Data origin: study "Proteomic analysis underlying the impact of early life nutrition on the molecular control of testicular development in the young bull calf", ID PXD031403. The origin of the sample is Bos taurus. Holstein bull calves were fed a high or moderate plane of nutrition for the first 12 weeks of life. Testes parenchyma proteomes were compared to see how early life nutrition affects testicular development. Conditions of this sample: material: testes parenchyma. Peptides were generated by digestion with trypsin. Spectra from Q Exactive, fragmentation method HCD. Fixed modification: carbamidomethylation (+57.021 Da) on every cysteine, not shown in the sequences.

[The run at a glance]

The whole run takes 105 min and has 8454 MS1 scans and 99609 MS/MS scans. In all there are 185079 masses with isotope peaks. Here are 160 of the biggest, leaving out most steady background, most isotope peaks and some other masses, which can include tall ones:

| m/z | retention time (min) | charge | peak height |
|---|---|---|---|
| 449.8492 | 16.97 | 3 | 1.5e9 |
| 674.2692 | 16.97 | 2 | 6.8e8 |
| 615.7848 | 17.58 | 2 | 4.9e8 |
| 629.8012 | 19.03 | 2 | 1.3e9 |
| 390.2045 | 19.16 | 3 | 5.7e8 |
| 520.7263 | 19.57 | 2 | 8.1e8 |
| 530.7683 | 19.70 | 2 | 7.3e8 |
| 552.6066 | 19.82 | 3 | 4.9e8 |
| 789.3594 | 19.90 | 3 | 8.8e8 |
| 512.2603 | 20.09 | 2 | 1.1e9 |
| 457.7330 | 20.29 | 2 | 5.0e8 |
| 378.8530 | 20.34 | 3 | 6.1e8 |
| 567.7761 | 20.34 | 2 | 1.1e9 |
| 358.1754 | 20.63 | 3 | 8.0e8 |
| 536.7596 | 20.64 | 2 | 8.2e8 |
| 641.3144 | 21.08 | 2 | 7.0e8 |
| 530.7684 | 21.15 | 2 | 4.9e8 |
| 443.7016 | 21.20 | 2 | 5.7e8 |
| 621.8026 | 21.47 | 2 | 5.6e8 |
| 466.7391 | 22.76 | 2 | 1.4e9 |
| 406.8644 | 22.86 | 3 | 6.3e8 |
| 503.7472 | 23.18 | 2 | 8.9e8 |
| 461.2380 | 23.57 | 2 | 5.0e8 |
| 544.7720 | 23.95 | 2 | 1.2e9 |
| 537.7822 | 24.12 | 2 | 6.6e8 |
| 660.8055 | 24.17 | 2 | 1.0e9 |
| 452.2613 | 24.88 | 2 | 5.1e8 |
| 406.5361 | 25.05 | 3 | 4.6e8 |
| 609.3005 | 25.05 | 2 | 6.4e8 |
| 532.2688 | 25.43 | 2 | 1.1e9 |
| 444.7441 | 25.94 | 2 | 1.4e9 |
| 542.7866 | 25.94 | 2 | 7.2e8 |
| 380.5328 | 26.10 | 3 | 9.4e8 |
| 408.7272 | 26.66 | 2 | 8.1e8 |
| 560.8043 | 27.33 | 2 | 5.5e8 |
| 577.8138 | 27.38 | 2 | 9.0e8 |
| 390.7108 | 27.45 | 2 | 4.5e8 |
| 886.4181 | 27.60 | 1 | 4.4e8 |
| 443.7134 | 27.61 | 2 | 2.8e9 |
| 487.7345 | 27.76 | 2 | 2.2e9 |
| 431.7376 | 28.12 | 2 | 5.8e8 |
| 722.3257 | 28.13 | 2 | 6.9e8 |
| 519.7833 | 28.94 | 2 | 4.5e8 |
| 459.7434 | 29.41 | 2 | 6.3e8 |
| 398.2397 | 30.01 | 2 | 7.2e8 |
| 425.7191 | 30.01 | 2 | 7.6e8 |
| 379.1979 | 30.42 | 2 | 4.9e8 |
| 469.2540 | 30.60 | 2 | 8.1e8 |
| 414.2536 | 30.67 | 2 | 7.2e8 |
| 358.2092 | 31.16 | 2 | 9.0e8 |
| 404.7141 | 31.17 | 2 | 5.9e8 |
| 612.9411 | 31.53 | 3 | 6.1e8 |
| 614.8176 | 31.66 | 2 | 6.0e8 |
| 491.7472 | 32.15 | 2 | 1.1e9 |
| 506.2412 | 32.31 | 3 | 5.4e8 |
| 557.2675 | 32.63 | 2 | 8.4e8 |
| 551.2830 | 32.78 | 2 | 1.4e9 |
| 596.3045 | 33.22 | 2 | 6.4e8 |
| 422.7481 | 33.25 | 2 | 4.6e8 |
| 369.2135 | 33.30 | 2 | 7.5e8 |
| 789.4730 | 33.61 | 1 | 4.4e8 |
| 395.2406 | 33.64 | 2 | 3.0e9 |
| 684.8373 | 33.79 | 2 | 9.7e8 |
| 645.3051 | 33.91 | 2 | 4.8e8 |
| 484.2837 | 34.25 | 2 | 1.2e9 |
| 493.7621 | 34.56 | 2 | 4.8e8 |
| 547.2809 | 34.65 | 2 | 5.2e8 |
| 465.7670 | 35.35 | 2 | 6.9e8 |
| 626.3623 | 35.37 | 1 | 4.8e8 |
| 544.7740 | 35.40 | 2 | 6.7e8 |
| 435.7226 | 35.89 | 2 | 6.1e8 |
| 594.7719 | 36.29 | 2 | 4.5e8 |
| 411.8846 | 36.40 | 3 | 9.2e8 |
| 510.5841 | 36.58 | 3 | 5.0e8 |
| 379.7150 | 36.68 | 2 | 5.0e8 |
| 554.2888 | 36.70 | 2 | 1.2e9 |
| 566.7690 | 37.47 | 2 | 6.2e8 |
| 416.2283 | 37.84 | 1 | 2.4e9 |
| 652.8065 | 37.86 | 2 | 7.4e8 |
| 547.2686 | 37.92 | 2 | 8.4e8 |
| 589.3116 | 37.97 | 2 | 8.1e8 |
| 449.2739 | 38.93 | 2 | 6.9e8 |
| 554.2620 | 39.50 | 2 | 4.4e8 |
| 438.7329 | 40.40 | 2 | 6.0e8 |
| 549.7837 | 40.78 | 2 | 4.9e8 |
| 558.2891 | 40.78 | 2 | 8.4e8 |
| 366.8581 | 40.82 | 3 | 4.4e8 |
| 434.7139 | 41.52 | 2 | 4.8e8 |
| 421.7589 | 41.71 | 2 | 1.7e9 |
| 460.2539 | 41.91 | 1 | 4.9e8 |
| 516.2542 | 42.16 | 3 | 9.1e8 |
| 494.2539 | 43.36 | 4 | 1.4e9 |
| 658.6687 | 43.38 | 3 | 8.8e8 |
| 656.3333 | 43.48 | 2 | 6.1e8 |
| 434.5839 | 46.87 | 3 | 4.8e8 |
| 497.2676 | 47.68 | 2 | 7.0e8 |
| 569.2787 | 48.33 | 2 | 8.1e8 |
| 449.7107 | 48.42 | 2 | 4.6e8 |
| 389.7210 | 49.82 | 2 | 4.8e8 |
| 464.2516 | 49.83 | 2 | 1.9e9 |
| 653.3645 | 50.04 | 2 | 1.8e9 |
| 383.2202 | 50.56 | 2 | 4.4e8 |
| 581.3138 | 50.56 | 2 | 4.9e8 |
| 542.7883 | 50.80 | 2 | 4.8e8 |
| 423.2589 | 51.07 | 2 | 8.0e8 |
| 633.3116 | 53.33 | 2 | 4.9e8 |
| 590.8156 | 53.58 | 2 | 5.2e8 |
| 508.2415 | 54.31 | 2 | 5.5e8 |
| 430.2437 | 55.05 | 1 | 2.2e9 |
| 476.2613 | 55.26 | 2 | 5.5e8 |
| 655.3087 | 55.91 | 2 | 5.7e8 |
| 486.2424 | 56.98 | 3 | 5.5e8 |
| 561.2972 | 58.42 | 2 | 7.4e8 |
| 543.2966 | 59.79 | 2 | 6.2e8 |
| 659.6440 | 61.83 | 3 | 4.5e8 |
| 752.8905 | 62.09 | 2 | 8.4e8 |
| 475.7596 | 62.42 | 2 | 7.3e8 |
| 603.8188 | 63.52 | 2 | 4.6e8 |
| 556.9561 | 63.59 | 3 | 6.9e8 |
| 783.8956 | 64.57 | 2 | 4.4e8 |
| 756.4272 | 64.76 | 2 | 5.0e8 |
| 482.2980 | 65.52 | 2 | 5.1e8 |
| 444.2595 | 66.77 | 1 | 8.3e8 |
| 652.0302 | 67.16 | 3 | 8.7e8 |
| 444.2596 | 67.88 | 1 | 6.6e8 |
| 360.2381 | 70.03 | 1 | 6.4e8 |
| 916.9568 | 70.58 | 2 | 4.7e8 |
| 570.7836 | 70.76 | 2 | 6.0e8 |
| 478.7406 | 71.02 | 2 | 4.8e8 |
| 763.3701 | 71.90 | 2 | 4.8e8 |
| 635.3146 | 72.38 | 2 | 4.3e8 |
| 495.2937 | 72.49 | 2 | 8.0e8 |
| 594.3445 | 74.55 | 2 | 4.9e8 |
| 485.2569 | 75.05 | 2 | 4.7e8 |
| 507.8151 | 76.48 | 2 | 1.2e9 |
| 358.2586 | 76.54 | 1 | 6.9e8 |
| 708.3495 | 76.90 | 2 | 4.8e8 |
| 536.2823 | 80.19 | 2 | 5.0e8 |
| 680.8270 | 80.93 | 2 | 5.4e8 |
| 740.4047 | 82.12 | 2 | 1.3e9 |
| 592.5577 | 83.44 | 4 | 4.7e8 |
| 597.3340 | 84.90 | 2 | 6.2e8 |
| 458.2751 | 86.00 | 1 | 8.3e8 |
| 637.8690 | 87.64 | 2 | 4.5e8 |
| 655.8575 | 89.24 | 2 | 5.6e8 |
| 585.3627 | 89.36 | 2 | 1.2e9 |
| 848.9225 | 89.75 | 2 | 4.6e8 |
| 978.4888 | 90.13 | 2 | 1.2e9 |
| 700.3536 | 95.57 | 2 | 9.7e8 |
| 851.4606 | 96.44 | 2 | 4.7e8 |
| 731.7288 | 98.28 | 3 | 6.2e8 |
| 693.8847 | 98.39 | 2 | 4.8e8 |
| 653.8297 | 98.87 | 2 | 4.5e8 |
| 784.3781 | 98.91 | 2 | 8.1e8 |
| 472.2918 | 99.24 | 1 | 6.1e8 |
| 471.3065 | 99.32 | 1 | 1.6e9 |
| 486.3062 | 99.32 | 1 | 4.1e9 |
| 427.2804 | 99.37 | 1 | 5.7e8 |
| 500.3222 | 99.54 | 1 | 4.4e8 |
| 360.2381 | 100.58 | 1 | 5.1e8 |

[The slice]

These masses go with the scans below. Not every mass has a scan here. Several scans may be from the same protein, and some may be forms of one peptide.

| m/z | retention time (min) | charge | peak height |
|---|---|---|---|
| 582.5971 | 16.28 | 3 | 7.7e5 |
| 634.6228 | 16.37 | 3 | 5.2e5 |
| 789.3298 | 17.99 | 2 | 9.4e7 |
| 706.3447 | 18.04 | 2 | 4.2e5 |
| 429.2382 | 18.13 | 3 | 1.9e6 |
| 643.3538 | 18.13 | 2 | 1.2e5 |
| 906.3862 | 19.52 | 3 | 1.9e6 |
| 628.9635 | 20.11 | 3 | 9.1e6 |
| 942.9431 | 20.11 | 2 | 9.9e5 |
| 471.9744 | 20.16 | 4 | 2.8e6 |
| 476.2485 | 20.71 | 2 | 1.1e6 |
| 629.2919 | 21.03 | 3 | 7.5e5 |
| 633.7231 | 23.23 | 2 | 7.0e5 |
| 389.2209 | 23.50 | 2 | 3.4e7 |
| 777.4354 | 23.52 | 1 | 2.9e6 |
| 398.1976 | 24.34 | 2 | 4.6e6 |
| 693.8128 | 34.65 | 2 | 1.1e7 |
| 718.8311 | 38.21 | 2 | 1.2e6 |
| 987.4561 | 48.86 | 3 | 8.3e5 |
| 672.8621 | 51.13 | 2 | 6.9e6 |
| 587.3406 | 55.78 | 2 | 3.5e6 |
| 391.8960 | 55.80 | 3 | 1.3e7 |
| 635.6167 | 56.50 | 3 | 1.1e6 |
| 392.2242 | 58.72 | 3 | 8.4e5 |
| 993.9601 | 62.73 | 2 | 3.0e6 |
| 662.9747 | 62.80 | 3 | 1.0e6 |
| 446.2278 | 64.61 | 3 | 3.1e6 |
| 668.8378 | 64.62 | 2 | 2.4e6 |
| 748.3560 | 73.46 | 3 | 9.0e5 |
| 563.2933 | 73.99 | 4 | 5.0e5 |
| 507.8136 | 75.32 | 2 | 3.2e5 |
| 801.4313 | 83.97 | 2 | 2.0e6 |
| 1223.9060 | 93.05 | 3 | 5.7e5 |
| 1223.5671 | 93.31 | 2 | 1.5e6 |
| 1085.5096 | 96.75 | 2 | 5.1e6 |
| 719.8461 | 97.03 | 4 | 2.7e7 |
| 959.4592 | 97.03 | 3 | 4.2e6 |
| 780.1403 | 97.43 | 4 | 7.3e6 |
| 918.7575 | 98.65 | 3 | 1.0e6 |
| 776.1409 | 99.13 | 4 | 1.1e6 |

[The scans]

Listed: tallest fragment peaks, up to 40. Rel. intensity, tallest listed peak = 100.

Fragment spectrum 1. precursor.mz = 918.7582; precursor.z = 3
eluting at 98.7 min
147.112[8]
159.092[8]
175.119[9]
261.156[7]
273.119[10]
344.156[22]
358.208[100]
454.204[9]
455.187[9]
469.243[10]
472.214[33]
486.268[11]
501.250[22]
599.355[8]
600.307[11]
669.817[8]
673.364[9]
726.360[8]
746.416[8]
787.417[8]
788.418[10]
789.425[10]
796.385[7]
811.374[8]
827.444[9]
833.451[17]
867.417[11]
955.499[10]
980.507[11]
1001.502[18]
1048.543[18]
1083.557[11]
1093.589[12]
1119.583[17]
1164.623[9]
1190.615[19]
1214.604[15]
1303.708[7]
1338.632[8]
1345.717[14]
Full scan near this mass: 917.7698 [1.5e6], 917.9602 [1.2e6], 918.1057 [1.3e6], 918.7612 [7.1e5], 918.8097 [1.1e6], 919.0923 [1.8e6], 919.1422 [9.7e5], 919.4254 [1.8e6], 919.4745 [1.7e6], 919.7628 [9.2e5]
Top candidate: SAASYMLFDPEDNVMQQNLVYYR
Confidence: 90%
Could also be: nothing close
Annotation:
ion	m/z
y3	501.250
y9	1214.604
y8	1083.557
y4	600.307
y7	955.499
y6	827.444
y1	175.119

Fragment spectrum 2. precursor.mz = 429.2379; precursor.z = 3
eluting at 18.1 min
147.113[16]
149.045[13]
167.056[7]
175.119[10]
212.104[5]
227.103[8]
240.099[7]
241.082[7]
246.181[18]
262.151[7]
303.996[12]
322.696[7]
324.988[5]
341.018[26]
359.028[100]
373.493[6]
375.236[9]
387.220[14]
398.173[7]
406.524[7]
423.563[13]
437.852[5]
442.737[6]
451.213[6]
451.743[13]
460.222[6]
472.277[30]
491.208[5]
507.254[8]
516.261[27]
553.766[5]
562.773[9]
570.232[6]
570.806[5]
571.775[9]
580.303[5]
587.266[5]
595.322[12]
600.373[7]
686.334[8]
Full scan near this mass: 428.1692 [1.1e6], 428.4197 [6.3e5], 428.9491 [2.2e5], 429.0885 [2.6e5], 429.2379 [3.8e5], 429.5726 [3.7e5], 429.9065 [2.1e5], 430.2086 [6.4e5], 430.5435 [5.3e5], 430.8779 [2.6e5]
Top candidate: KEEAEVKPEVK
Confidence: 99%
Could also be: nothing close
Annotation:
ion	m/z
y4	472.277
y2	246.181
y1	147.113
parent-17^3+	423.563
b6	686.334
y5	600.373
b5	587.266

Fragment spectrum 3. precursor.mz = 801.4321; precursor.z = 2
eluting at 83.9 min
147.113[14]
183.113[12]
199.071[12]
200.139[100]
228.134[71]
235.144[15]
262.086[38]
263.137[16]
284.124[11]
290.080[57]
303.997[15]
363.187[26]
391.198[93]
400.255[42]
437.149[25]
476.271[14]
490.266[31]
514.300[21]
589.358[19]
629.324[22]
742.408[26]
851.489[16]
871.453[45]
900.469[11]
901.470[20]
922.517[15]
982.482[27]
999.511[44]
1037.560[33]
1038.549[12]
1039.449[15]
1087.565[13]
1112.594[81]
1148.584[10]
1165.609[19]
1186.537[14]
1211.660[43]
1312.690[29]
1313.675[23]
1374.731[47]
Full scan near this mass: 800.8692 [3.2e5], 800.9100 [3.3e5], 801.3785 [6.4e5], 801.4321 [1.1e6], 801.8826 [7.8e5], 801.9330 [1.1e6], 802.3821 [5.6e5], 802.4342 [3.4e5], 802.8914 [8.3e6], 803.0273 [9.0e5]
Top candidate: NIYVLQELDNPGVK
Confidence: 99%
Could also be: nothing close
Annotation:
ion	m/z
a2	200.139
b3	391.198
y10	1112.594
b2	228.134
y12	1374.731
y8	871.453
y9	999.511
y11	1211.660
y4	400.255
b4	490.266
y9-17	982.482
y7	742.408
y6	629.324
y5	514.300
int. YV	263.137
int. YV-28	235.144
y1	147.113
Probable second peptide in the scan: CEFQDAYVLLSEK/2 at m/z 801.38, with b2 290.080, y3 363.187, b3 437.149, y4 476.271, y5 589.358, y7 851.489, y10 1165.609

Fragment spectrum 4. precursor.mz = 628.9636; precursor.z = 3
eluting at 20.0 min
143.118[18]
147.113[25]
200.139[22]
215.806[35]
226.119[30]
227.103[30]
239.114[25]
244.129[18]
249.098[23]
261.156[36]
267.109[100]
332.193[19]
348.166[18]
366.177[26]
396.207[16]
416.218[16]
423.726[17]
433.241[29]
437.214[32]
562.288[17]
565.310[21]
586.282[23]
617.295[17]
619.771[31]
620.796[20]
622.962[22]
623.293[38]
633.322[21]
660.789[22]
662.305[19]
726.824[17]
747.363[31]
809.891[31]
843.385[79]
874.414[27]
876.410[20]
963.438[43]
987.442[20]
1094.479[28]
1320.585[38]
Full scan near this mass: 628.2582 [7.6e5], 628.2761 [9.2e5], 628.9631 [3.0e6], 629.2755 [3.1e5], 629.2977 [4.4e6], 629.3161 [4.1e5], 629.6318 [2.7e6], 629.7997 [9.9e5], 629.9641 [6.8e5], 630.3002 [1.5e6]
Top candidate: HEVAKPEMSENAETANK
Confidence: 99%
Could also be: nothing close
Annotation:
ion	m/z
b2	267.109
y9	963.438
y12	1320.585
parent-17^3+	623.293
y2	261.156
b4	437.214
y7	747.363
y15^2+	809.891
int. PE	227.103
y4	433.241
y10	1094.479
y16^2+	874.414
b3	366.177
y1	147.113
a2	239.114
b2-18	249.098
parent-18^3+	622.962
int. AK	200.139
y12^2+	660.789
y6	633.322
b5	565.310
y8	876.410
b12^2+	662.305
y3	332.193
y2-17	244.129
b3-18	348.166
b13^2+	726.824
y5	562.288
b7^2+	396.207
y4-17	416.218

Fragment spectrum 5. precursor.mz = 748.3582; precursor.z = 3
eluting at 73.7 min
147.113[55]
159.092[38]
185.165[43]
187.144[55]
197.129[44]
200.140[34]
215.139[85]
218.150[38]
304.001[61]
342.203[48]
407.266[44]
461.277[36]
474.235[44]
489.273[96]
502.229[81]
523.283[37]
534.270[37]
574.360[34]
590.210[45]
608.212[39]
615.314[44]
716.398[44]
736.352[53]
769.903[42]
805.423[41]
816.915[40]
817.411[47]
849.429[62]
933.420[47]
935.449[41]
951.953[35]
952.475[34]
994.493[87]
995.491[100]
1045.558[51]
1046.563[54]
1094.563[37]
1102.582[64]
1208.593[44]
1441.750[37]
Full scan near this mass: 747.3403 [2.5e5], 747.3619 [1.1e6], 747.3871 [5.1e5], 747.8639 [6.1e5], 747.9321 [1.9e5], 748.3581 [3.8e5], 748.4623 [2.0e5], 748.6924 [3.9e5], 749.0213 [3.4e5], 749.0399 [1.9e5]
Top candidate: QMNM[+15.9949]SPPPGNAGPVIMSIEEK
Confidence: 55%
Could also be: QM[+15.9949]NMSPPPGNAGPVIMSIEEK (35%)
The fragments leave the site open.
Annotation (top candidate):
ion	m/z
y10	1102.582
y7	849.429
y1	147.113
y9 isotope	1046.563
y6	736.352
y9	1045.558
b5-18	590.210
y15^2+	769.903
y18^2+	935.449
b5	608.212
int. PPPGNA	534.270
y9^2+	523.283
y14	1441.750

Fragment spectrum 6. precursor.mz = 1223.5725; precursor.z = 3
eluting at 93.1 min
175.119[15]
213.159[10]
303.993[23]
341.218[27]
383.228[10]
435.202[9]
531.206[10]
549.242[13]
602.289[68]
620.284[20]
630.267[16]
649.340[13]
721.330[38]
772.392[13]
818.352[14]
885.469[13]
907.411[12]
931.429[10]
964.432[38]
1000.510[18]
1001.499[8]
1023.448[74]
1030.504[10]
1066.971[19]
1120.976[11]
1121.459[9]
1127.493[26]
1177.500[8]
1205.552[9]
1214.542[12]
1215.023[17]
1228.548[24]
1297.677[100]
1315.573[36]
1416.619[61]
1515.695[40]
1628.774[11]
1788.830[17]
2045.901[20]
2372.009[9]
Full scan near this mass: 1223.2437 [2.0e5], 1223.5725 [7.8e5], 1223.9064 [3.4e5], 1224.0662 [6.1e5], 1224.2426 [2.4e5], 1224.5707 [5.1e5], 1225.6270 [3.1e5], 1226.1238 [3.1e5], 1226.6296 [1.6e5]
Top candidate: QTWAGQAGHLEYYSDYADNSIPTVDLGIPNTDR as its M+1 isotope
Confidence: 55%
Could also be: nothing close
Annotation:
ion	m/z
y12	1297.677
y5	602.289
y9	1000.510
y1	175.119
y8	885.469
y12^2+	649.340
y7	772.392
b20-17^2+	1120.976
b21-17^2+	1177.500

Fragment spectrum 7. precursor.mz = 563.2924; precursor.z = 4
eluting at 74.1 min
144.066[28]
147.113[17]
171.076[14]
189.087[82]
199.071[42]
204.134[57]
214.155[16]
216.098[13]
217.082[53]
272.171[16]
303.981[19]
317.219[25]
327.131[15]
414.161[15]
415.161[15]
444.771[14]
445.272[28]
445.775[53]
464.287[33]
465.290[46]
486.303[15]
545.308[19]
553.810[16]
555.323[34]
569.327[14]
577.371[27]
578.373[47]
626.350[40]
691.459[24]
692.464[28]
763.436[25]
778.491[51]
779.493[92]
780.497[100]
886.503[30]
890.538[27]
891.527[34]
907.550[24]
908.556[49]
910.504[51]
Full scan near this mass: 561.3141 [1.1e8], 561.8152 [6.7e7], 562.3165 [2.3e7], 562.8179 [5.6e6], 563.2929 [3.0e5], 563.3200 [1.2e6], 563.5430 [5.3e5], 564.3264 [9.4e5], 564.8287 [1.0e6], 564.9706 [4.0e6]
Top candidate: VTHLFDVHSLEQQTEITPR
Confidence: 60%
Could also be: nothing close
Annotation:
ion	m/z
y2	272.171
y4	486.303

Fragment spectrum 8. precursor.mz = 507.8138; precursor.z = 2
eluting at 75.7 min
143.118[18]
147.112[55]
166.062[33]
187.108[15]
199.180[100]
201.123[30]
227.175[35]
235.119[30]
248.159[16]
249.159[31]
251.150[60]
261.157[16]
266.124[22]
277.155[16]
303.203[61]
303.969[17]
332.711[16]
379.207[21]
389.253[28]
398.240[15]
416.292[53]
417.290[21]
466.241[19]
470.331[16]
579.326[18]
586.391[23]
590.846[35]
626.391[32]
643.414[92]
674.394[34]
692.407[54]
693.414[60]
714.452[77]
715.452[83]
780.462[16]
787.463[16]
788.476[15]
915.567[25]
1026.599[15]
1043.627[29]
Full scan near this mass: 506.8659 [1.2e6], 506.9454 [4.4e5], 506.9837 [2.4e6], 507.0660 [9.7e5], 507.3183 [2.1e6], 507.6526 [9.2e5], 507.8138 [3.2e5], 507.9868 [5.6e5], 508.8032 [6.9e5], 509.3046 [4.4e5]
Top candidate: VDAKVEIIK
Confidence: 60%
Could also be: LWGIRKNK (15%)
The evidence is split between these peptides.
Annotation (top candidate):
ion	m/z
y1	147.112
y8	915.567
a2	187.108
Probable second peptide in the scan: LLIHQSLAGGIIGVK/3 at m/z 506.98, with b2 227.175, y3 303.203, y6 586.391, y7 643.414, b6 692.407, y8 714.452

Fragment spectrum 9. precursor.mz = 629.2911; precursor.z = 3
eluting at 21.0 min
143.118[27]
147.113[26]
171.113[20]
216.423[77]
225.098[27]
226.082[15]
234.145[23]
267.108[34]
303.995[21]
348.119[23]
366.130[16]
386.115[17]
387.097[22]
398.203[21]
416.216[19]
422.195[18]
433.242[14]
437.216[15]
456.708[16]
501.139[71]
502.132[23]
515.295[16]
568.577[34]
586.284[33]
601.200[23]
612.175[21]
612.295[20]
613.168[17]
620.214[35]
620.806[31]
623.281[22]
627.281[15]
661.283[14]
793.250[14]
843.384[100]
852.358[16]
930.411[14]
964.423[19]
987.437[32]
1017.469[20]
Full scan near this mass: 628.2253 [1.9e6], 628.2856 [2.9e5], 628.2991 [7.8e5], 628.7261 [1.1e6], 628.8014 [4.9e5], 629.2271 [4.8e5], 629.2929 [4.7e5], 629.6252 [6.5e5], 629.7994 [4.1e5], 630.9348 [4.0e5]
Against scan 4, the neutral mass is about 0.98 Da heavier. The peaks in common include scan 4's b2, b4, y1 and y4. Moved by the same mass, divided by the ion's charge: that scan's y9 to 964.423, y12^2+ to 661.283.
Top candidate: HEVAKPEMSEN[+0.9840]AETANK
Confidence: 80%
Could also be: nothing close
Annotation:
ion	m/z
b2	267.108
y1	147.113
y4-17	416.216
y9	964.423
b11^2+	627.281
b4	437.216
y4	433.242
y12^2+	661.283

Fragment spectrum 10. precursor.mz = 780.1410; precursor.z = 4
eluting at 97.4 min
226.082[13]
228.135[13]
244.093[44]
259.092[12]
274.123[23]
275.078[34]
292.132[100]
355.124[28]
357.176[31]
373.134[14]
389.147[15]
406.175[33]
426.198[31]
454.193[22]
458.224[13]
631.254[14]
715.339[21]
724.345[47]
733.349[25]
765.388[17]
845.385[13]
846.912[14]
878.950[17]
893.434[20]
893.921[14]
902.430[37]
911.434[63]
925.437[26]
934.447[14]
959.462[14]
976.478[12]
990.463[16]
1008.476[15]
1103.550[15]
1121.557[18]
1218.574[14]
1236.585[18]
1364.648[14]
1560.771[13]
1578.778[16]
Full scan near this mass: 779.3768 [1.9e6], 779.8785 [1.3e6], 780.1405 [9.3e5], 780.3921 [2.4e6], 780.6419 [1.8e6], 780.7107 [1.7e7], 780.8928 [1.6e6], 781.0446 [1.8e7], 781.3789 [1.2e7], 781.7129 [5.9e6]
Top candidate: IKVDEFVTHSLPFDQINEAFDLM[+15.9949]HAGK
Confidence: 60%
Could also be: nothing close
Annotation:
ion	m/z
b15^2+	878.950
y8	934.447
y25^3+	959.462

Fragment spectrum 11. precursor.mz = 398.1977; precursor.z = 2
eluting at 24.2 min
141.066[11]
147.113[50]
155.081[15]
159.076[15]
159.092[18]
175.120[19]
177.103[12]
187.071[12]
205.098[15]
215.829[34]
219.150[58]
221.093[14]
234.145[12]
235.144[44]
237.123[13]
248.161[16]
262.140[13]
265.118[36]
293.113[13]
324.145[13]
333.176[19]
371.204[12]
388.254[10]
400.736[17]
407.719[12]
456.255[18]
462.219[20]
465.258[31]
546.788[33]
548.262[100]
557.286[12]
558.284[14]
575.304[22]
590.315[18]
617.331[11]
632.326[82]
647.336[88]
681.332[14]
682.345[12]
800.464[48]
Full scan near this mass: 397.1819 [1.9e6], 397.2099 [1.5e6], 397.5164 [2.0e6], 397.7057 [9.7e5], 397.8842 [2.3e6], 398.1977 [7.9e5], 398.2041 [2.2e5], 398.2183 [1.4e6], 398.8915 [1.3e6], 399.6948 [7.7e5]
Top candidate: YGIEADK
Confidence: 99%
Could also be: nothing close
Annotation:
ion	m/z
y6	632.326
y1	147.113
y5	575.304
y4	462.219
y3	333.176
b2	221.093
y2	262.140

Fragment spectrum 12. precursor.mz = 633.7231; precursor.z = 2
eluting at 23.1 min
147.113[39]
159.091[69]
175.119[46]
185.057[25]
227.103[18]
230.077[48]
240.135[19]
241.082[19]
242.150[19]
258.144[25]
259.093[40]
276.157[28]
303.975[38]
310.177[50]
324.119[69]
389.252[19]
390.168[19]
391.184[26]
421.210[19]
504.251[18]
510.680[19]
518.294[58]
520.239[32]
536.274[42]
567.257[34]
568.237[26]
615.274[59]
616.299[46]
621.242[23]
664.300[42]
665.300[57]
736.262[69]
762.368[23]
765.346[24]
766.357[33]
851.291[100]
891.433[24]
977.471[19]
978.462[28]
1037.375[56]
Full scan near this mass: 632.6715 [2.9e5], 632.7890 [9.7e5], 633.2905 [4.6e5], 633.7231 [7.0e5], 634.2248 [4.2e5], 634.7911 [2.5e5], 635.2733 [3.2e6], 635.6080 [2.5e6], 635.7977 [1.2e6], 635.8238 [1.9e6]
Top candidate: DNWDDDDDEK
Confidence: 99%
Could also be: nothing close
Annotation:
ion	m/z
y7	851.291
imm. W	159.091
y6	736.262
y8	1037.375
b2	230.077
y1	147.113
y2	276.157
y3	391.184
y2-18	258.144
y5	621.242
y8-17^2+	510.680

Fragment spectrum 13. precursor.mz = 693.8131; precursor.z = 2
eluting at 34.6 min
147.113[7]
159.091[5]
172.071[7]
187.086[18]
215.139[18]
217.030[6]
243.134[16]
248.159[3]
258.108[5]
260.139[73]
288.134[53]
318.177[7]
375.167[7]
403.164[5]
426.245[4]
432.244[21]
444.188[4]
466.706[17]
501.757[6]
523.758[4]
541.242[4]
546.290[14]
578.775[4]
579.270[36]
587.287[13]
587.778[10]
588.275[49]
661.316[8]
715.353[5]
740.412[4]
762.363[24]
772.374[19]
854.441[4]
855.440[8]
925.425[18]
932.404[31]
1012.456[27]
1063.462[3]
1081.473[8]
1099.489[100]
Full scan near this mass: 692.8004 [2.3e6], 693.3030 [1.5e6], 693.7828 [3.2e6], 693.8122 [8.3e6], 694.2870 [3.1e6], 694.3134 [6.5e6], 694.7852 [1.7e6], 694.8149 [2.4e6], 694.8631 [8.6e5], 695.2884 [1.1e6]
Top candidate: TWSSYTDNPSTK
Confidence: 99%
Could also be: nothing close
Annotation:
ion	m/z
y10	1099.489
a2	260.139
b2	288.134
y9	1012.456
y7	762.363
y4	432.244
y8	925.425
y5	546.290
y6	661.316
y10-18	1081.473
y1	147.113
b3	375.167
imm. W	159.091
b4-18	444.188
y10-18^2+	541.242
y2	248.159

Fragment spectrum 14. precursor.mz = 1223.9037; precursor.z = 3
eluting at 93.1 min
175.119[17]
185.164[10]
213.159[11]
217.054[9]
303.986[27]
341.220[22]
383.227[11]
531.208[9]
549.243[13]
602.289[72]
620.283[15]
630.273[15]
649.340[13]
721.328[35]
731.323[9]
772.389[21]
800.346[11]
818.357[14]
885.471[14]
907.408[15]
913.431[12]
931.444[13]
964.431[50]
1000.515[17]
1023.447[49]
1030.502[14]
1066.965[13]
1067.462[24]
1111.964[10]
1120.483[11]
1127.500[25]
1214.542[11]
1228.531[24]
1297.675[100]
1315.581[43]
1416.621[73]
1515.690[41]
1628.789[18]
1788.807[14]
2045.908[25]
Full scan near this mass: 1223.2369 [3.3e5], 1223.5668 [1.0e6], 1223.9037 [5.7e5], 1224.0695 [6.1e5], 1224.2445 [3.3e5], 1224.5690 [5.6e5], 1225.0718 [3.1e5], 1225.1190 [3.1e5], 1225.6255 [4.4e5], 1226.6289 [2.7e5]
Top candidate: QTWAGQAGHLEYYSDYADNSIPTVDLGIPNTDR as its M+2 isotope
Confidence: 50%
Could also be: QTWAGQAGHLEYYSDYADN[+0.9840]SIPTVDLGIPNTDR as its M+1 isotope (5%)
Deamidation and a 13C precursor both add about 1 Da.
Annotation (top candidate):
ion	m/z
y12	1297.675
y5	602.289
y7	772.389
y9	1000.515
y1	175.119
y8	885.471
y12^2+	649.340

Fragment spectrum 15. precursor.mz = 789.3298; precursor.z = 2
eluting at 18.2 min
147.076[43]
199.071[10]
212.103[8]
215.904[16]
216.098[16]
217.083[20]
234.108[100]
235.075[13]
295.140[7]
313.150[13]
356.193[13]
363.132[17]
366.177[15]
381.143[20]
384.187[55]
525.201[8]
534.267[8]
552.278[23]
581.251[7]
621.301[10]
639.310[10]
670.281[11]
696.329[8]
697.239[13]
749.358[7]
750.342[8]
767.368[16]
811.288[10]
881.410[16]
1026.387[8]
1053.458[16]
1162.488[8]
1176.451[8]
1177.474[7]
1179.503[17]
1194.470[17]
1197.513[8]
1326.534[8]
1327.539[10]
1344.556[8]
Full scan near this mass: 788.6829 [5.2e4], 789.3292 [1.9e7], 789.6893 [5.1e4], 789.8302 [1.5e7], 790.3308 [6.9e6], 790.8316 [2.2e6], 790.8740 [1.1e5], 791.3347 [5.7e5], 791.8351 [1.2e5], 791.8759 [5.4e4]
Top candidate: unknown
Several fragments fit a peptide of similar m/z: APNTPASGANGDGSM[+15.9949]SQTQSGSTVK/3 at m/z 789.36, with b4 384.187, b6 552.278, b7 639.310, b8 696.329, b9 767.368, b10 881.410, b12 1053.458, b14 1197.513, b15 1344.556

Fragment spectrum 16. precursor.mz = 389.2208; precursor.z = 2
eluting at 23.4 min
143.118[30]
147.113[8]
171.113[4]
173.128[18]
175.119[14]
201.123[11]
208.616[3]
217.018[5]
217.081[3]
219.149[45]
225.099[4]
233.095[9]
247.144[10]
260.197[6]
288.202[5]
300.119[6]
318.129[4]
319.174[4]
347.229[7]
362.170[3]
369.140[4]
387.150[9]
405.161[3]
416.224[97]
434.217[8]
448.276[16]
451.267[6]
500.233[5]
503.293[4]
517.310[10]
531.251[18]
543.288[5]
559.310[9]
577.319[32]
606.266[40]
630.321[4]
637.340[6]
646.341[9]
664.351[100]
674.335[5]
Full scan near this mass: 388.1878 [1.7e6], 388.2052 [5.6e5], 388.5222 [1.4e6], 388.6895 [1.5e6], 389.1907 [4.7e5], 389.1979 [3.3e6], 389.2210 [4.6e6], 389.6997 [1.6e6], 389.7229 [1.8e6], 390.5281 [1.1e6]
Top candidate: LSETSIK
Confidence: 99%
Could also be: nothing close
Annotation:
ion	m/z
y6	664.351
y5	577.319
a2	173.128
y4	448.276
b2	201.123
y6-18	646.341
y5-18	559.310
y1	147.113
y3	347.229
y2	260.197
int. SET-18	300.119
b5-18	500.233
int. SET	318.129
int. SETS	405.161
Probable second peptide in the scan: FVDPGSR/2 at m/z 389.20, with y1 175.119, b2 247.144, y3 319.174, b3 362.170, y4 416.224, y5 531.251, y6 630.321

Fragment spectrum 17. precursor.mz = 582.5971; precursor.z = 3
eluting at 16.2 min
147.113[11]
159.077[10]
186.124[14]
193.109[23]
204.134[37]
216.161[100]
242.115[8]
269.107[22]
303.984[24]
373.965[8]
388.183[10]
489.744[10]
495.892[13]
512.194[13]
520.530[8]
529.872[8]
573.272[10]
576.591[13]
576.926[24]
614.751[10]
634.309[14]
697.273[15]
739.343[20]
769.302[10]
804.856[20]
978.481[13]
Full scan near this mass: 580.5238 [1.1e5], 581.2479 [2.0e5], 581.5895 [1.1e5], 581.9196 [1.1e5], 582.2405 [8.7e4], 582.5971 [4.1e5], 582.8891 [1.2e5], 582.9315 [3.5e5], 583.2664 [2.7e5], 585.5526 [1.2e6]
Top candidate: HMENANASEKN[+0.9840]ESVGK
Confidence: 90%
Could also be: nothing close
Annotation:
ion	m/z
y2	204.134
parent-17^3+	576.926
b2	269.107
y14^2+	739.343
y15^2+	804.856
b6	697.273
y2-18	186.124
y6	634.309
parent-18^3+	576.591
b4	512.194
y9	978.481
y1	147.113
y11-18^2+	573.272
y9^2+	489.744
int. AS	159.077

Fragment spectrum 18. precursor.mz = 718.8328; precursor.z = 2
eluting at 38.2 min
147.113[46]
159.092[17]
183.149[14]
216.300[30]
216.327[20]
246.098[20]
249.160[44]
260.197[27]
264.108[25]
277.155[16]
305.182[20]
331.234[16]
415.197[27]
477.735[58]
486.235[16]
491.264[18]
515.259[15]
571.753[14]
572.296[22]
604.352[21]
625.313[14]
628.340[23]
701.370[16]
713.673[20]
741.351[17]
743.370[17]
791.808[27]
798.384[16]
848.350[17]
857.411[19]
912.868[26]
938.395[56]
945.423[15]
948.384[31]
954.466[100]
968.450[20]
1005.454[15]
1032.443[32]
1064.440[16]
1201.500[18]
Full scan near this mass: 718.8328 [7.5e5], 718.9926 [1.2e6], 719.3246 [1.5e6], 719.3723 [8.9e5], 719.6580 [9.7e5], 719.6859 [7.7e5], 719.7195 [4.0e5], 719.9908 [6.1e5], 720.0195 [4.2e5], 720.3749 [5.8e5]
Top candidate: LYQSM[+15.9949]CSQYLK
Confidence: 85%
Could also be: nothing close
Annotation:
ion	m/z
y1	147.113
a2	249.160
y8	1032.443
y2	260.197
y8-64	968.450
y6	798.384
b2	277.155
y7	945.423
y9-18^2+	571.753

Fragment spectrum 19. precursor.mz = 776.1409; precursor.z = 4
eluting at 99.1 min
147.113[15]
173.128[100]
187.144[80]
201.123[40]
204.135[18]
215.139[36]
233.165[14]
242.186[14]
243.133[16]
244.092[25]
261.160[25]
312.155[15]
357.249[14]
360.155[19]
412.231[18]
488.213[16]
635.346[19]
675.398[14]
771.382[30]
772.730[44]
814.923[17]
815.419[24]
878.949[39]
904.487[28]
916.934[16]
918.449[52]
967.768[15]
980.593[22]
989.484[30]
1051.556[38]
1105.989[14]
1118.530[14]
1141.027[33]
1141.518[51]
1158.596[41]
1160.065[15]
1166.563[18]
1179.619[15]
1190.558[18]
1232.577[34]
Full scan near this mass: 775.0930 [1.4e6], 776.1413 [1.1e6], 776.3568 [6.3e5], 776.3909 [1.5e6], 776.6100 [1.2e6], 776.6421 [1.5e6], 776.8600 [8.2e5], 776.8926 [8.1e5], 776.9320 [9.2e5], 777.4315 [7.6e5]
Top candidate: IKVDEFVTHSLPFDQINEAFDLMHAGK
Confidence: 90%
Could also be: nothing close
Annotation:
ion	m/z
y8	918.449
b15^2+	878.949
b9-18	1051.556
y11	1232.577
y9	989.484
y7	771.382
b14^2+ isotope	815.419
int. PFD	360.155
b11^2+	635.346
y4	412.231
y2	204.135
b14^2+	814.923
y16^2+	916.934
int. PFDQ	488.213
y1	147.113
y10	1118.530
b2	242.186

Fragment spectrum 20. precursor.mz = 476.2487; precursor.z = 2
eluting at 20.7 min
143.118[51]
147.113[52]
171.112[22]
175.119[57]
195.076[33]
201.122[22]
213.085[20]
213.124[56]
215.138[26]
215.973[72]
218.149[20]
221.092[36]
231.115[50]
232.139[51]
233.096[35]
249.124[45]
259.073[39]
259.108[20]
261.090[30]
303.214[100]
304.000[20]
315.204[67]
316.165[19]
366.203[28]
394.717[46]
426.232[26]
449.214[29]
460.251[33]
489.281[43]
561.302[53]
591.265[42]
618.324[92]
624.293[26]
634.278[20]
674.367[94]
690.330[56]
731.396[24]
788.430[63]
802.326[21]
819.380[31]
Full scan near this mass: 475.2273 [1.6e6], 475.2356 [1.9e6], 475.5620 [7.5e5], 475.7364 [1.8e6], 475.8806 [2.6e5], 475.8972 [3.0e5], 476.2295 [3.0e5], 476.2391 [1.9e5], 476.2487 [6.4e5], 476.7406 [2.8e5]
Against scan 11, this peptide measures about 156.10 Da heavier. Recurring here: that scan's b2. Moved by the same mass: that scan's y1 to 303.214 (y2 here), y3 to 489.281 (y4 here), y4 to 618.324 (y5 here), y5 to 731.396 (y6 here), y6 to 788.430 (y7 here).
Top candidate: YGIEADKR
Confidence: 99%
Could also be: nothing close
Annotation:
ion	m/z
y2	303.214
y5	618.324
y7	788.430
y1	175.119
y7^2+	394.717
y4	489.281
b2	221.092
y6^2+	366.203
y6	731.396
b3-18	316.165

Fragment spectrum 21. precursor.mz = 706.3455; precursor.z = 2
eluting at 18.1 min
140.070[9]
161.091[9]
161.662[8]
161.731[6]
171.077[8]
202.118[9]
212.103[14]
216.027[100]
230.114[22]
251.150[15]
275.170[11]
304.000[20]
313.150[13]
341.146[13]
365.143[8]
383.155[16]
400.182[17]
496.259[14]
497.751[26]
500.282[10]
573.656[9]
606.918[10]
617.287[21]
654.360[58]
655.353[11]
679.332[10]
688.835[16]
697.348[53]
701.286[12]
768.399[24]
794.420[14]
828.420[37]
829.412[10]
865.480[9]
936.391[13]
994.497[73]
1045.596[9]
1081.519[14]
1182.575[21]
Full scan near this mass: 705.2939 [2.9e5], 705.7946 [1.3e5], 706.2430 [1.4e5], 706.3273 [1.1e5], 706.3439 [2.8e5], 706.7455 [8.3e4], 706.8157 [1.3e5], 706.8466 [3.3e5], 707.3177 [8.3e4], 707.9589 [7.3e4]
Top candidate: QTTSPENPGPQGAK
Confidence: 99%
Could also be: nothing close
Annotation:
ion	m/z
y10	994.497
y7	654.360
parent-18^2+	697.348
y10^2+	497.751
y8	768.399
b2	230.114
y12	1182.575
b4-18	400.182
y11	1081.519
b2-18	212.103
int. PEN	341.146
b3-18	313.150
y3	275.170
y5	500.282
a2	202.118

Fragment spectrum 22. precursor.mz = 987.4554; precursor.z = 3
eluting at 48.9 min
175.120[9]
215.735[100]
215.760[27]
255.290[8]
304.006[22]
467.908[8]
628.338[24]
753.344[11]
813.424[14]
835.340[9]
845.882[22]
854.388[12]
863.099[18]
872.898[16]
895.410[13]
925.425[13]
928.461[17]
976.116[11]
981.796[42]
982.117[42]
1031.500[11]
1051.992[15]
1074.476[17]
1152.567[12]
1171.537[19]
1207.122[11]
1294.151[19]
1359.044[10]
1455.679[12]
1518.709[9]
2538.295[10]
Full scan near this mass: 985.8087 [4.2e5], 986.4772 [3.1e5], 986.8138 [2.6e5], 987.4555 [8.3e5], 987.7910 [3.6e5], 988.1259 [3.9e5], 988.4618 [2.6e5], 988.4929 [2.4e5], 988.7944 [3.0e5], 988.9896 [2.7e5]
Top candidate: STEACHNVGLLAHDGQVNEDGQPNLER
Confidence: 90%
Could also be: nothing close
Annotation:
ion	m/z
parent-17^3+	981.796
y5	628.338
b16^2+	845.882
y10	1171.537
y8	928.461
b20^2+	1074.476
y7	813.424
b17^2+	895.410
y15^2+	854.388
y13	1455.679
b14^2+	753.344
y19^2+	1031.500
y1	175.120

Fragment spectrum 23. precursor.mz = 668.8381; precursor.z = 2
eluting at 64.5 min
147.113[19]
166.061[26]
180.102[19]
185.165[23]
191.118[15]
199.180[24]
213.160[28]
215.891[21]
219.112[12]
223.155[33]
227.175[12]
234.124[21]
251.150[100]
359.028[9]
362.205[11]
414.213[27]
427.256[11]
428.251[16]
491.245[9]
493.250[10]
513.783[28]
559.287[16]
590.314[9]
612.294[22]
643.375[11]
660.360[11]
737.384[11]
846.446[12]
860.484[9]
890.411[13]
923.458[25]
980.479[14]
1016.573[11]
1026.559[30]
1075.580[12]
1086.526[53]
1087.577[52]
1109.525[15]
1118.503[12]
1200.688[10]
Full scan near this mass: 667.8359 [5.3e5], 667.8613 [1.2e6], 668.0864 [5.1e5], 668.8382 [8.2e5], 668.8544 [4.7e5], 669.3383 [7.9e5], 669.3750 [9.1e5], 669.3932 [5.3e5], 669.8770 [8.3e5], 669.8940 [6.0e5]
Top candidate: LHYWFVESQK
Confidence: 99%
Could also be: nothing close
Annotation:
ion	m/z
b2	251.150
y8	1086.526
a2	223.155
b3	414.213
y7	923.458
y9^2+	612.294
y1	147.113
y3	362.205
y6	737.384
y5	590.314
y4	491.245

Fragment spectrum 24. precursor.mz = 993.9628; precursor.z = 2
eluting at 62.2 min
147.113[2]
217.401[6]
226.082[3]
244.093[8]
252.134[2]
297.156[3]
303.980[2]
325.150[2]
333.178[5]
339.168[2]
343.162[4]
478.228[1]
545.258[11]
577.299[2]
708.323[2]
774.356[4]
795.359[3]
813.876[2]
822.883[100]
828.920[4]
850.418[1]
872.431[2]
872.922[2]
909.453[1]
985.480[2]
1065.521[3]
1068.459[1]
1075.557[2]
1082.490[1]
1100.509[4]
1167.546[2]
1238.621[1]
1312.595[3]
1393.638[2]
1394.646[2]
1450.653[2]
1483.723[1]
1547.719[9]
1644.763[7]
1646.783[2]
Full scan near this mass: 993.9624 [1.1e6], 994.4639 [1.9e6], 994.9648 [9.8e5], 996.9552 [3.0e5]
Top candidate: ENVPPGPEVCISYPDGEK
Confidence: 99%
Could also be: nothing close
Annotation:
ion	m/z
y15^2+	822.883
y5	545.258
y14	1547.719
b2	244.093
y15	1644.763
y3	333.178
y14^2+	774.356
b3	343.162
y7	795.359
b2-18	226.082
y12 isotope	1394.646
y1	147.113
int. PPG	252.134
y6	708.323
y12	1393.638
y13	1450.653
y15-18^2+	813.876
b3-18	325.150
y16^2+	872.431
y10	1167.546
int. PPGPEV	577.299
y9	1068.459
int. PPGPE	478.228

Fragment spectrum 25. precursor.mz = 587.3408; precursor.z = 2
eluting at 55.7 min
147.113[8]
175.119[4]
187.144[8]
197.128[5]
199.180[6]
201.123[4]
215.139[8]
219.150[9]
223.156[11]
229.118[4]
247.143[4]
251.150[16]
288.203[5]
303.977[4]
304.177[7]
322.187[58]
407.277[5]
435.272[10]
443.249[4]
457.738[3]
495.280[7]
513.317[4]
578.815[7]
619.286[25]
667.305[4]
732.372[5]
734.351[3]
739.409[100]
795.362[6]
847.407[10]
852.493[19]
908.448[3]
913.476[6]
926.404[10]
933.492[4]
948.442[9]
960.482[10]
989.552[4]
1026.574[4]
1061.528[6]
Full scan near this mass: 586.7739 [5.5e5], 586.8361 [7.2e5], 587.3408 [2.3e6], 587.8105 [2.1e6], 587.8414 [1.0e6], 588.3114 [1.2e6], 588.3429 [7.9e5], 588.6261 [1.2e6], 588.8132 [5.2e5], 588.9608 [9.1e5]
Top candidate: ALHIPEQLPR
Confidence: 99%
Could also be: nothing close
Annotation:
ion	m/z
y6	739.409
b3	322.187
y7	852.493
int. LH	251.150
int. LH-28	223.156
b4	435.272
y8^2+	495.280
b3-18	304.177
a4	407.277
y8	989.552
b8-17^2+	443.249
y4	513.317
y1	175.119

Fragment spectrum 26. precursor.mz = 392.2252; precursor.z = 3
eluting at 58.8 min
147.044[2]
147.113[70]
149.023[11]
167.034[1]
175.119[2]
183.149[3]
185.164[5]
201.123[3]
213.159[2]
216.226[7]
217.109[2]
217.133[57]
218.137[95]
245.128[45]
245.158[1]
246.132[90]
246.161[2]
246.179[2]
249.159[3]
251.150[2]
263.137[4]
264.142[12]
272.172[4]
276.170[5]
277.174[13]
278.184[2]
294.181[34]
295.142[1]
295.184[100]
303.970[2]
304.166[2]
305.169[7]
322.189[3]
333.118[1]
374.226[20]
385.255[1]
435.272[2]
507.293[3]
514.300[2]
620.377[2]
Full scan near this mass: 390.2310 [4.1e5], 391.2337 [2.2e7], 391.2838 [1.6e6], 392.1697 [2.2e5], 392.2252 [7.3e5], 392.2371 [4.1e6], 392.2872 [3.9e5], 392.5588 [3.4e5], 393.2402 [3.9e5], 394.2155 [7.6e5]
Relative to scan 25, this peptide measures about 0.99 Da heavier. The peaks in common include scan 25's b3, b4 and y1. Shifted by that mass: scan 25's y4 to 514.300.
Top candidate: ALHIPEQ[+0.9840]LPR
Confidence: 95%
Could also be: nothing close
Annotation:
ion	m/z
b4^2+	218.137
y2	272.172
b3	322.189
y1	175.119
b4	435.272
y4	514.300
y3	385.255

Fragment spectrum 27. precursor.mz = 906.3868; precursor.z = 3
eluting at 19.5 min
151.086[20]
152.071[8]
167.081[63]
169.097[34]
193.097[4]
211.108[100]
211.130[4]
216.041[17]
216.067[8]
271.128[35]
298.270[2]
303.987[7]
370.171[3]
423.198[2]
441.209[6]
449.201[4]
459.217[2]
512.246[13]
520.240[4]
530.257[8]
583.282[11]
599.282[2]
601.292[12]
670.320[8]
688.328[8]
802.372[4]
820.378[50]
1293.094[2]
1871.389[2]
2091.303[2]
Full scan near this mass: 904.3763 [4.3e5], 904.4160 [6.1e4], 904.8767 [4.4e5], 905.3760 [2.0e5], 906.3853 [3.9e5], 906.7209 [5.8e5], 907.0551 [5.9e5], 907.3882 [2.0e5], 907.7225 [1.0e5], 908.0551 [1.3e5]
Top candidate: no peptide assigned

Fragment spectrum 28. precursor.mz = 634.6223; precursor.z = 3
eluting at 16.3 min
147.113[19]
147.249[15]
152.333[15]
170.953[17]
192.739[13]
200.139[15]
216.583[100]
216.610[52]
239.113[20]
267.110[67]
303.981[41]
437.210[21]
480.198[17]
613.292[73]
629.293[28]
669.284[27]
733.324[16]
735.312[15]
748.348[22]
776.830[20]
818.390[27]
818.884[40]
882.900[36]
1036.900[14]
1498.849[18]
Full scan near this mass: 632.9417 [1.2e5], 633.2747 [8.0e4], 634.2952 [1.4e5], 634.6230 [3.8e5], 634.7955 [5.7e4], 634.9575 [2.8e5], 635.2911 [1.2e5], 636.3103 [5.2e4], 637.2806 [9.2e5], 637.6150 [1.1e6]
Compared with scan 4, the neutral mass is about 16.98 Da heavier. Shared peaks include that scan's b2, b4 and y1. Shifted by that mass, divided by the ion's charge: scan 4's b13^2+ to 735.312, y12^2+ to 669.284, y15^2+ to 818.390, y16^2+ to 882.900.
Top candidate: HEVAKPEM[+15.9949]SEN[+0.9840]AETANK
Confidence: 50%
Could also be: HEVAKPEM[+15.9949]SENAETAN[+0.9840]K (20%); HEVAKP[+15.9949]EMSEN[+0.9840]AETANK (15%)
The fragments leave the site open.
Annotation (top candidate):
ion	m/z
parent-64^3+	613.292
b2	267.110
y16^2+	882.900
y12^2+	669.284
y15^2+	818.390
y7	748.348
b4	437.210
b14-18^2+	776.830
a2	239.113
y1	147.113
y13^2+	733.324
b13^2+	735.312

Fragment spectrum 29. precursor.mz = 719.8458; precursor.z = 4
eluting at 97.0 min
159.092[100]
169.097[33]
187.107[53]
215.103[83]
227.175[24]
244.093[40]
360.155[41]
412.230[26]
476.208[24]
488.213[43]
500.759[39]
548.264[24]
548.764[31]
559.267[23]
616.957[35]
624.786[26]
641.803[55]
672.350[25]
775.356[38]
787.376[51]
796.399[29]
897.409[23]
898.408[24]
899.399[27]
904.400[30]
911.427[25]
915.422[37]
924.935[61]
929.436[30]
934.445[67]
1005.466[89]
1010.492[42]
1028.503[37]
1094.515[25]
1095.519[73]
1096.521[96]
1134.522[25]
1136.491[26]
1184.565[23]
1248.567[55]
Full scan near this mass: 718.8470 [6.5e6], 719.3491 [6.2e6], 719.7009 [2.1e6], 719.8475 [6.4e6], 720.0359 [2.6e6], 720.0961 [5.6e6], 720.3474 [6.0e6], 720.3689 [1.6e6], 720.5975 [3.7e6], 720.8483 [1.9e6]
Top candidate: VDEFVTHSLPFDQINEAFDLM[+15.9949]HAGK
Confidence: 90%
Could also be: nothing close
Annotation:
ion	m/z
b2	215.103
y8	934.445
y16^2+	924.935
y11	1248.567
a2	187.107
y7	787.376
int. PFDQ	488.213
b9-18	1010.492
int. PFD	360.155
int. DQ	244.093
b9	1028.503
b8	915.422
y16^3+	616.957
y4	412.230
y11^2+	624.786
y6	672.350
y10	1134.522
b8-18 isotope	898.408
b8-18	897.409
y5	559.267
y21-18^2+	1184.565
Probable second peptide in the scan: ILLQGTPVAQMTEDAIDGER/3 at m/z 719.70, with b2 227.175, y4 476.208, y7 775.356, y8 904.400, y10 1136.491

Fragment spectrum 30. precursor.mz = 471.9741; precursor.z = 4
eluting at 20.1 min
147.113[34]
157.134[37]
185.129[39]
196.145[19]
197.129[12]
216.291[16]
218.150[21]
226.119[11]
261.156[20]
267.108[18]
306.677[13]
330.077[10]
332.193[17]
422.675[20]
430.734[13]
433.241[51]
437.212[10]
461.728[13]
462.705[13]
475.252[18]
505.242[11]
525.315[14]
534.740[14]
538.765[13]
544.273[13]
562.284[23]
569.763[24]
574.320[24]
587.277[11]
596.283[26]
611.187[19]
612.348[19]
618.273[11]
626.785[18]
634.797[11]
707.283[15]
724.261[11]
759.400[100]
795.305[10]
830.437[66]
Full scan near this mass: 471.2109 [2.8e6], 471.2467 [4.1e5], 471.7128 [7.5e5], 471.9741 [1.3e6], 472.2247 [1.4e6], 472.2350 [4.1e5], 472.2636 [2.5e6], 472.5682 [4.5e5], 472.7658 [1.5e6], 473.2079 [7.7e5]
The same neutral mass as scan 4, at another charge and at about the same time. Shared peaks include that scan's b2, b4, y1, y2, y3, y4 and y5.
Top candidate: HEVAKPEMSENAETANK
Confidence: 99%
Could also be: nothing close
Annotation:
ion	m/z
y4	433.241
y1	147.113
b10^2+	569.763
y5	562.284
y2	261.156
b2	267.108
b11^2+	626.785
y3	332.193
b8^2+	461.728
y5-18	544.273
b9^2+	505.242
b11-17^2+	618.273
b4	437.212

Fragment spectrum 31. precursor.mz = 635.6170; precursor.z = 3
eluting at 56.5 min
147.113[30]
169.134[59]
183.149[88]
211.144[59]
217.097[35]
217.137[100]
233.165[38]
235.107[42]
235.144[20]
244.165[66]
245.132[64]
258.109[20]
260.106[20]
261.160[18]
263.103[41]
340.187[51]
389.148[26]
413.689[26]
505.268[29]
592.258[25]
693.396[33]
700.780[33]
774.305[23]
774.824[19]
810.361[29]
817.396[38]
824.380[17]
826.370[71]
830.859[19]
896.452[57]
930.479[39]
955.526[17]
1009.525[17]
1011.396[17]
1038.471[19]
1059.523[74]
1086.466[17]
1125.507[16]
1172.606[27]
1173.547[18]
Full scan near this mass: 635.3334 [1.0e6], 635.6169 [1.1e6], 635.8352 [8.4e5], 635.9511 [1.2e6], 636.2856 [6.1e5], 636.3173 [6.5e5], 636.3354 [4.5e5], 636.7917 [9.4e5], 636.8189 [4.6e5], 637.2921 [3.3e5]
Top candidate: IMLFTNEDDPHGDDSAK
Confidence: 90%
Could also be: nothing close
Annotation:
ion	m/z
a2	217.137
y8	826.370
b2	245.132
y13^2+	700.780
y1	147.113
y8^2+	413.689
y6	592.258
y15^2+	830.859

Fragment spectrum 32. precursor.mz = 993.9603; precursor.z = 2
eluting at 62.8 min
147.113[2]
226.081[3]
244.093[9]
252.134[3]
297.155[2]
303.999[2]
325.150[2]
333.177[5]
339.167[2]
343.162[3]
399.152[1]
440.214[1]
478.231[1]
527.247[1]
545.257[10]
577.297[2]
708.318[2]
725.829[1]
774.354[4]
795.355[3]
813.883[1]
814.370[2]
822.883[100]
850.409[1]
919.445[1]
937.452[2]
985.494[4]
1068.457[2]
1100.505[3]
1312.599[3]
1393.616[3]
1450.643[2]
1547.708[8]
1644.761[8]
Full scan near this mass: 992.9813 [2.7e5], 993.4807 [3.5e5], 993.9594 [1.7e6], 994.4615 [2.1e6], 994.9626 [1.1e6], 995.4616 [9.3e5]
The same precursor as scan 24. The peaks in common include scan 24's y7, y9, y12, y13, y14, y14^2+, y15 and y15^2+.
Top candidate: ENVPPGPEVCISYPDGEK
Confidence: 99%
Could also be: nothing close
Annotation:
ion	m/z
y15^2+	822.883
y5	545.257
b2	244.093
y14	1547.708
y15	1644.761
y3	333.177
y14^2+	774.354
y7	795.355
y12	1393.616
b2-18	226.081
int. PPG	252.134
b3	343.162
y13	1450.643
y9	1068.457
y1	147.113
y6	708.318
y15-17^2+	814.370
b3-18	325.150
int. PPGPEV	577.297
int. PPGPE	478.231
y15-18^2+	813.883
b9	919.445
int. PDGE	399.152
y13^2+	725.829
y5-18	527.247
b4	440.214

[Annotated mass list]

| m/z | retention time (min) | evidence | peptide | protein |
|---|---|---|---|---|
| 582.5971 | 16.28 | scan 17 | HMENANASEKN[+0.9840]ESVGK | LIMA1 |
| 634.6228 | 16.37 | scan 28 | HEVAKPEM[+15.9949]SEN[+0.9840]AETANK (site uncertain) | LIMA1 |
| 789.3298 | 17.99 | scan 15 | unlabelled | - |
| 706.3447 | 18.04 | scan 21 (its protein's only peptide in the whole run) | QTTSPENPGPQGAK | DLGAP5 (rests on one peptide) |
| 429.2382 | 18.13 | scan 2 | KEEAEVKPEVK | EIF3J |
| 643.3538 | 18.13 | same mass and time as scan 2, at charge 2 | KEEAEVKPEVK | EIF3J |
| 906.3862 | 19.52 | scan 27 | unlabelled | - |
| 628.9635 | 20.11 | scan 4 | HEVAKPEMSENAETANK | LIMA1 |
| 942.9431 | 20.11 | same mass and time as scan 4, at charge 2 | HEVAKPEMSENAETANK | LIMA1 |
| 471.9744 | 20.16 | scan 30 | HEVAKPEMSENAETANK | LIMA1 |
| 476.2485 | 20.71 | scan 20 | YGIEADKR | HCLS1 |
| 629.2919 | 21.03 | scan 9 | HEVAKPEMSEN[+0.9840]AETANK (uncertain) | LIMA1, if the peptide is right |
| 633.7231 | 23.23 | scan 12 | DNWDDDDDEK | EIF3J |
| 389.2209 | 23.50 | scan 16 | LSETSIK | LIMA1 |
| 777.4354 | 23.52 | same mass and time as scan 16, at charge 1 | LSETSIK | LIMA1 |
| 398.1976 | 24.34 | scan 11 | YGIEADK | HCLS1 |
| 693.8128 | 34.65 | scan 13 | TWSSYTDNPSTK | LIMA1 |
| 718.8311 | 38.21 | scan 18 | LYQSM[+15.9949]CSQYLK | CTSA |
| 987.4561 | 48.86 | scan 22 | STEACHNVGLLAHDGQVNEDGQPNLER | COA7 |
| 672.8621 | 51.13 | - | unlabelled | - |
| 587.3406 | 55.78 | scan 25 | ALHIPEQLPR | CTSA |
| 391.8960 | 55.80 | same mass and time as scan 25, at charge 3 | ALHIPEQLPR | CTSA |
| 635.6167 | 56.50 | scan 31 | IMLFTNEDDPHGDDSAK | XRCC6 |
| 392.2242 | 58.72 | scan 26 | ALHIPEQ[+0.9840]LPR | CTSA |
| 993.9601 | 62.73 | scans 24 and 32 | ENVPPGPEVCISYPDGEK | LIMA1 |
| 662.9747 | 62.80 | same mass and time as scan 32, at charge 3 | ENVPPGPEVCISYPDGEK | LIMA1 |
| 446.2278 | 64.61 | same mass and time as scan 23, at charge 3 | LHYWFVESQK | CTSA |
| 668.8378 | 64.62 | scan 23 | LHYWFVESQK | CTSA |
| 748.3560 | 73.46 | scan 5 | QMNM[+15.9949]SPPPGNAGPVIMSIEEK (site uncertain) | PABPN1 |
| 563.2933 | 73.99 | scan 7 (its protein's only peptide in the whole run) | VTHLFDVHSLEQQTEITPR (uncertain) | USP30, if the peptide is right (rests on one peptide) |
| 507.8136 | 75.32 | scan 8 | VDAKVEIIK (uncertain) | PCLO, if the peptide is right |
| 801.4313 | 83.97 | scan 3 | NIYVLQELDNPGVK | XRCC6 |
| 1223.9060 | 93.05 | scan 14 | QTWAGQAGHLEYYSDYADNSIPTVDLGIPNTDR as its M+2 isotope (uncertain) | COPG, if the peptide is right |
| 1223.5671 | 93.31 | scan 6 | QTWAGQAGHLEYYSDYADNSIPTVDLGIPNTDR as its M+1 isotope (uncertain) | COPG, if the peptide is right |
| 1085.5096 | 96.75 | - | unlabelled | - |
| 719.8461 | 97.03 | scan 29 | VDEFVTHSLPFDQINEAFDLM[+15.9949]HAGK | ADH5 |
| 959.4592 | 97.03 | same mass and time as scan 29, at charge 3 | VDEFVTHSLPFDQINEAFDLM[+15.9949]HAGK | ADH5 |
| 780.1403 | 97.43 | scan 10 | IKVDEFVTHSLPFDQINEAFDLM[+15.9949]HAGK (uncertain) | ADH5, if the peptide is right |
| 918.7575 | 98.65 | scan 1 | SAASYMLFDPEDNVMQQNLVYYR | P3H4 |
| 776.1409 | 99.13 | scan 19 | IKVDEFVTHSLPFDQINEAFDLMHAGK | ADH5 |

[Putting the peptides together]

- Scans 2 and 12: 2 peptides of Eukaryotic translation initiation factor 3 subunit J (EIF3J, Q0VCU8). These scans cover residues 48-68 of its 256 residues.
- Scans 3 and 31: 2 peptides of X-ray repair cross-complementing protein 6 (XRCC6, F1MMD5). These scans cover residues 149-162 and 214-230 of its 657 residues.
- Scans 4, 13, 16, 17, 24, 28, 30 and 32: 5 peptides of LIM domain and actin binding 1 (LIMA1, E1BDU8). These scans cover residues 170-186, 262-268, 307-324, 636-651 and 708-719 of its 761 residues. Scan 9 may belong here too.
- Scans 11 and 20: 2 peptides of Hematopoietic lineage cell-specific protein (HCLS1, A0AAA9T1U4). These scans cover residues 197-204 of its 521 residues.
- Scans 18, 23, 25 and 26: 3 peptides of Lysosomal protective protein (CTSA, Q3MI05). These scans cover residues 61-70, 348-357 and 372-382 of its 479 residues.
- Scans 19 and 29: 2 peptides of Alcohol dehydrogenase class-3 (ADH5, Q3ZC42). These scans cover residues 340-366 of its 374 residues. Scan 10 may belong here too.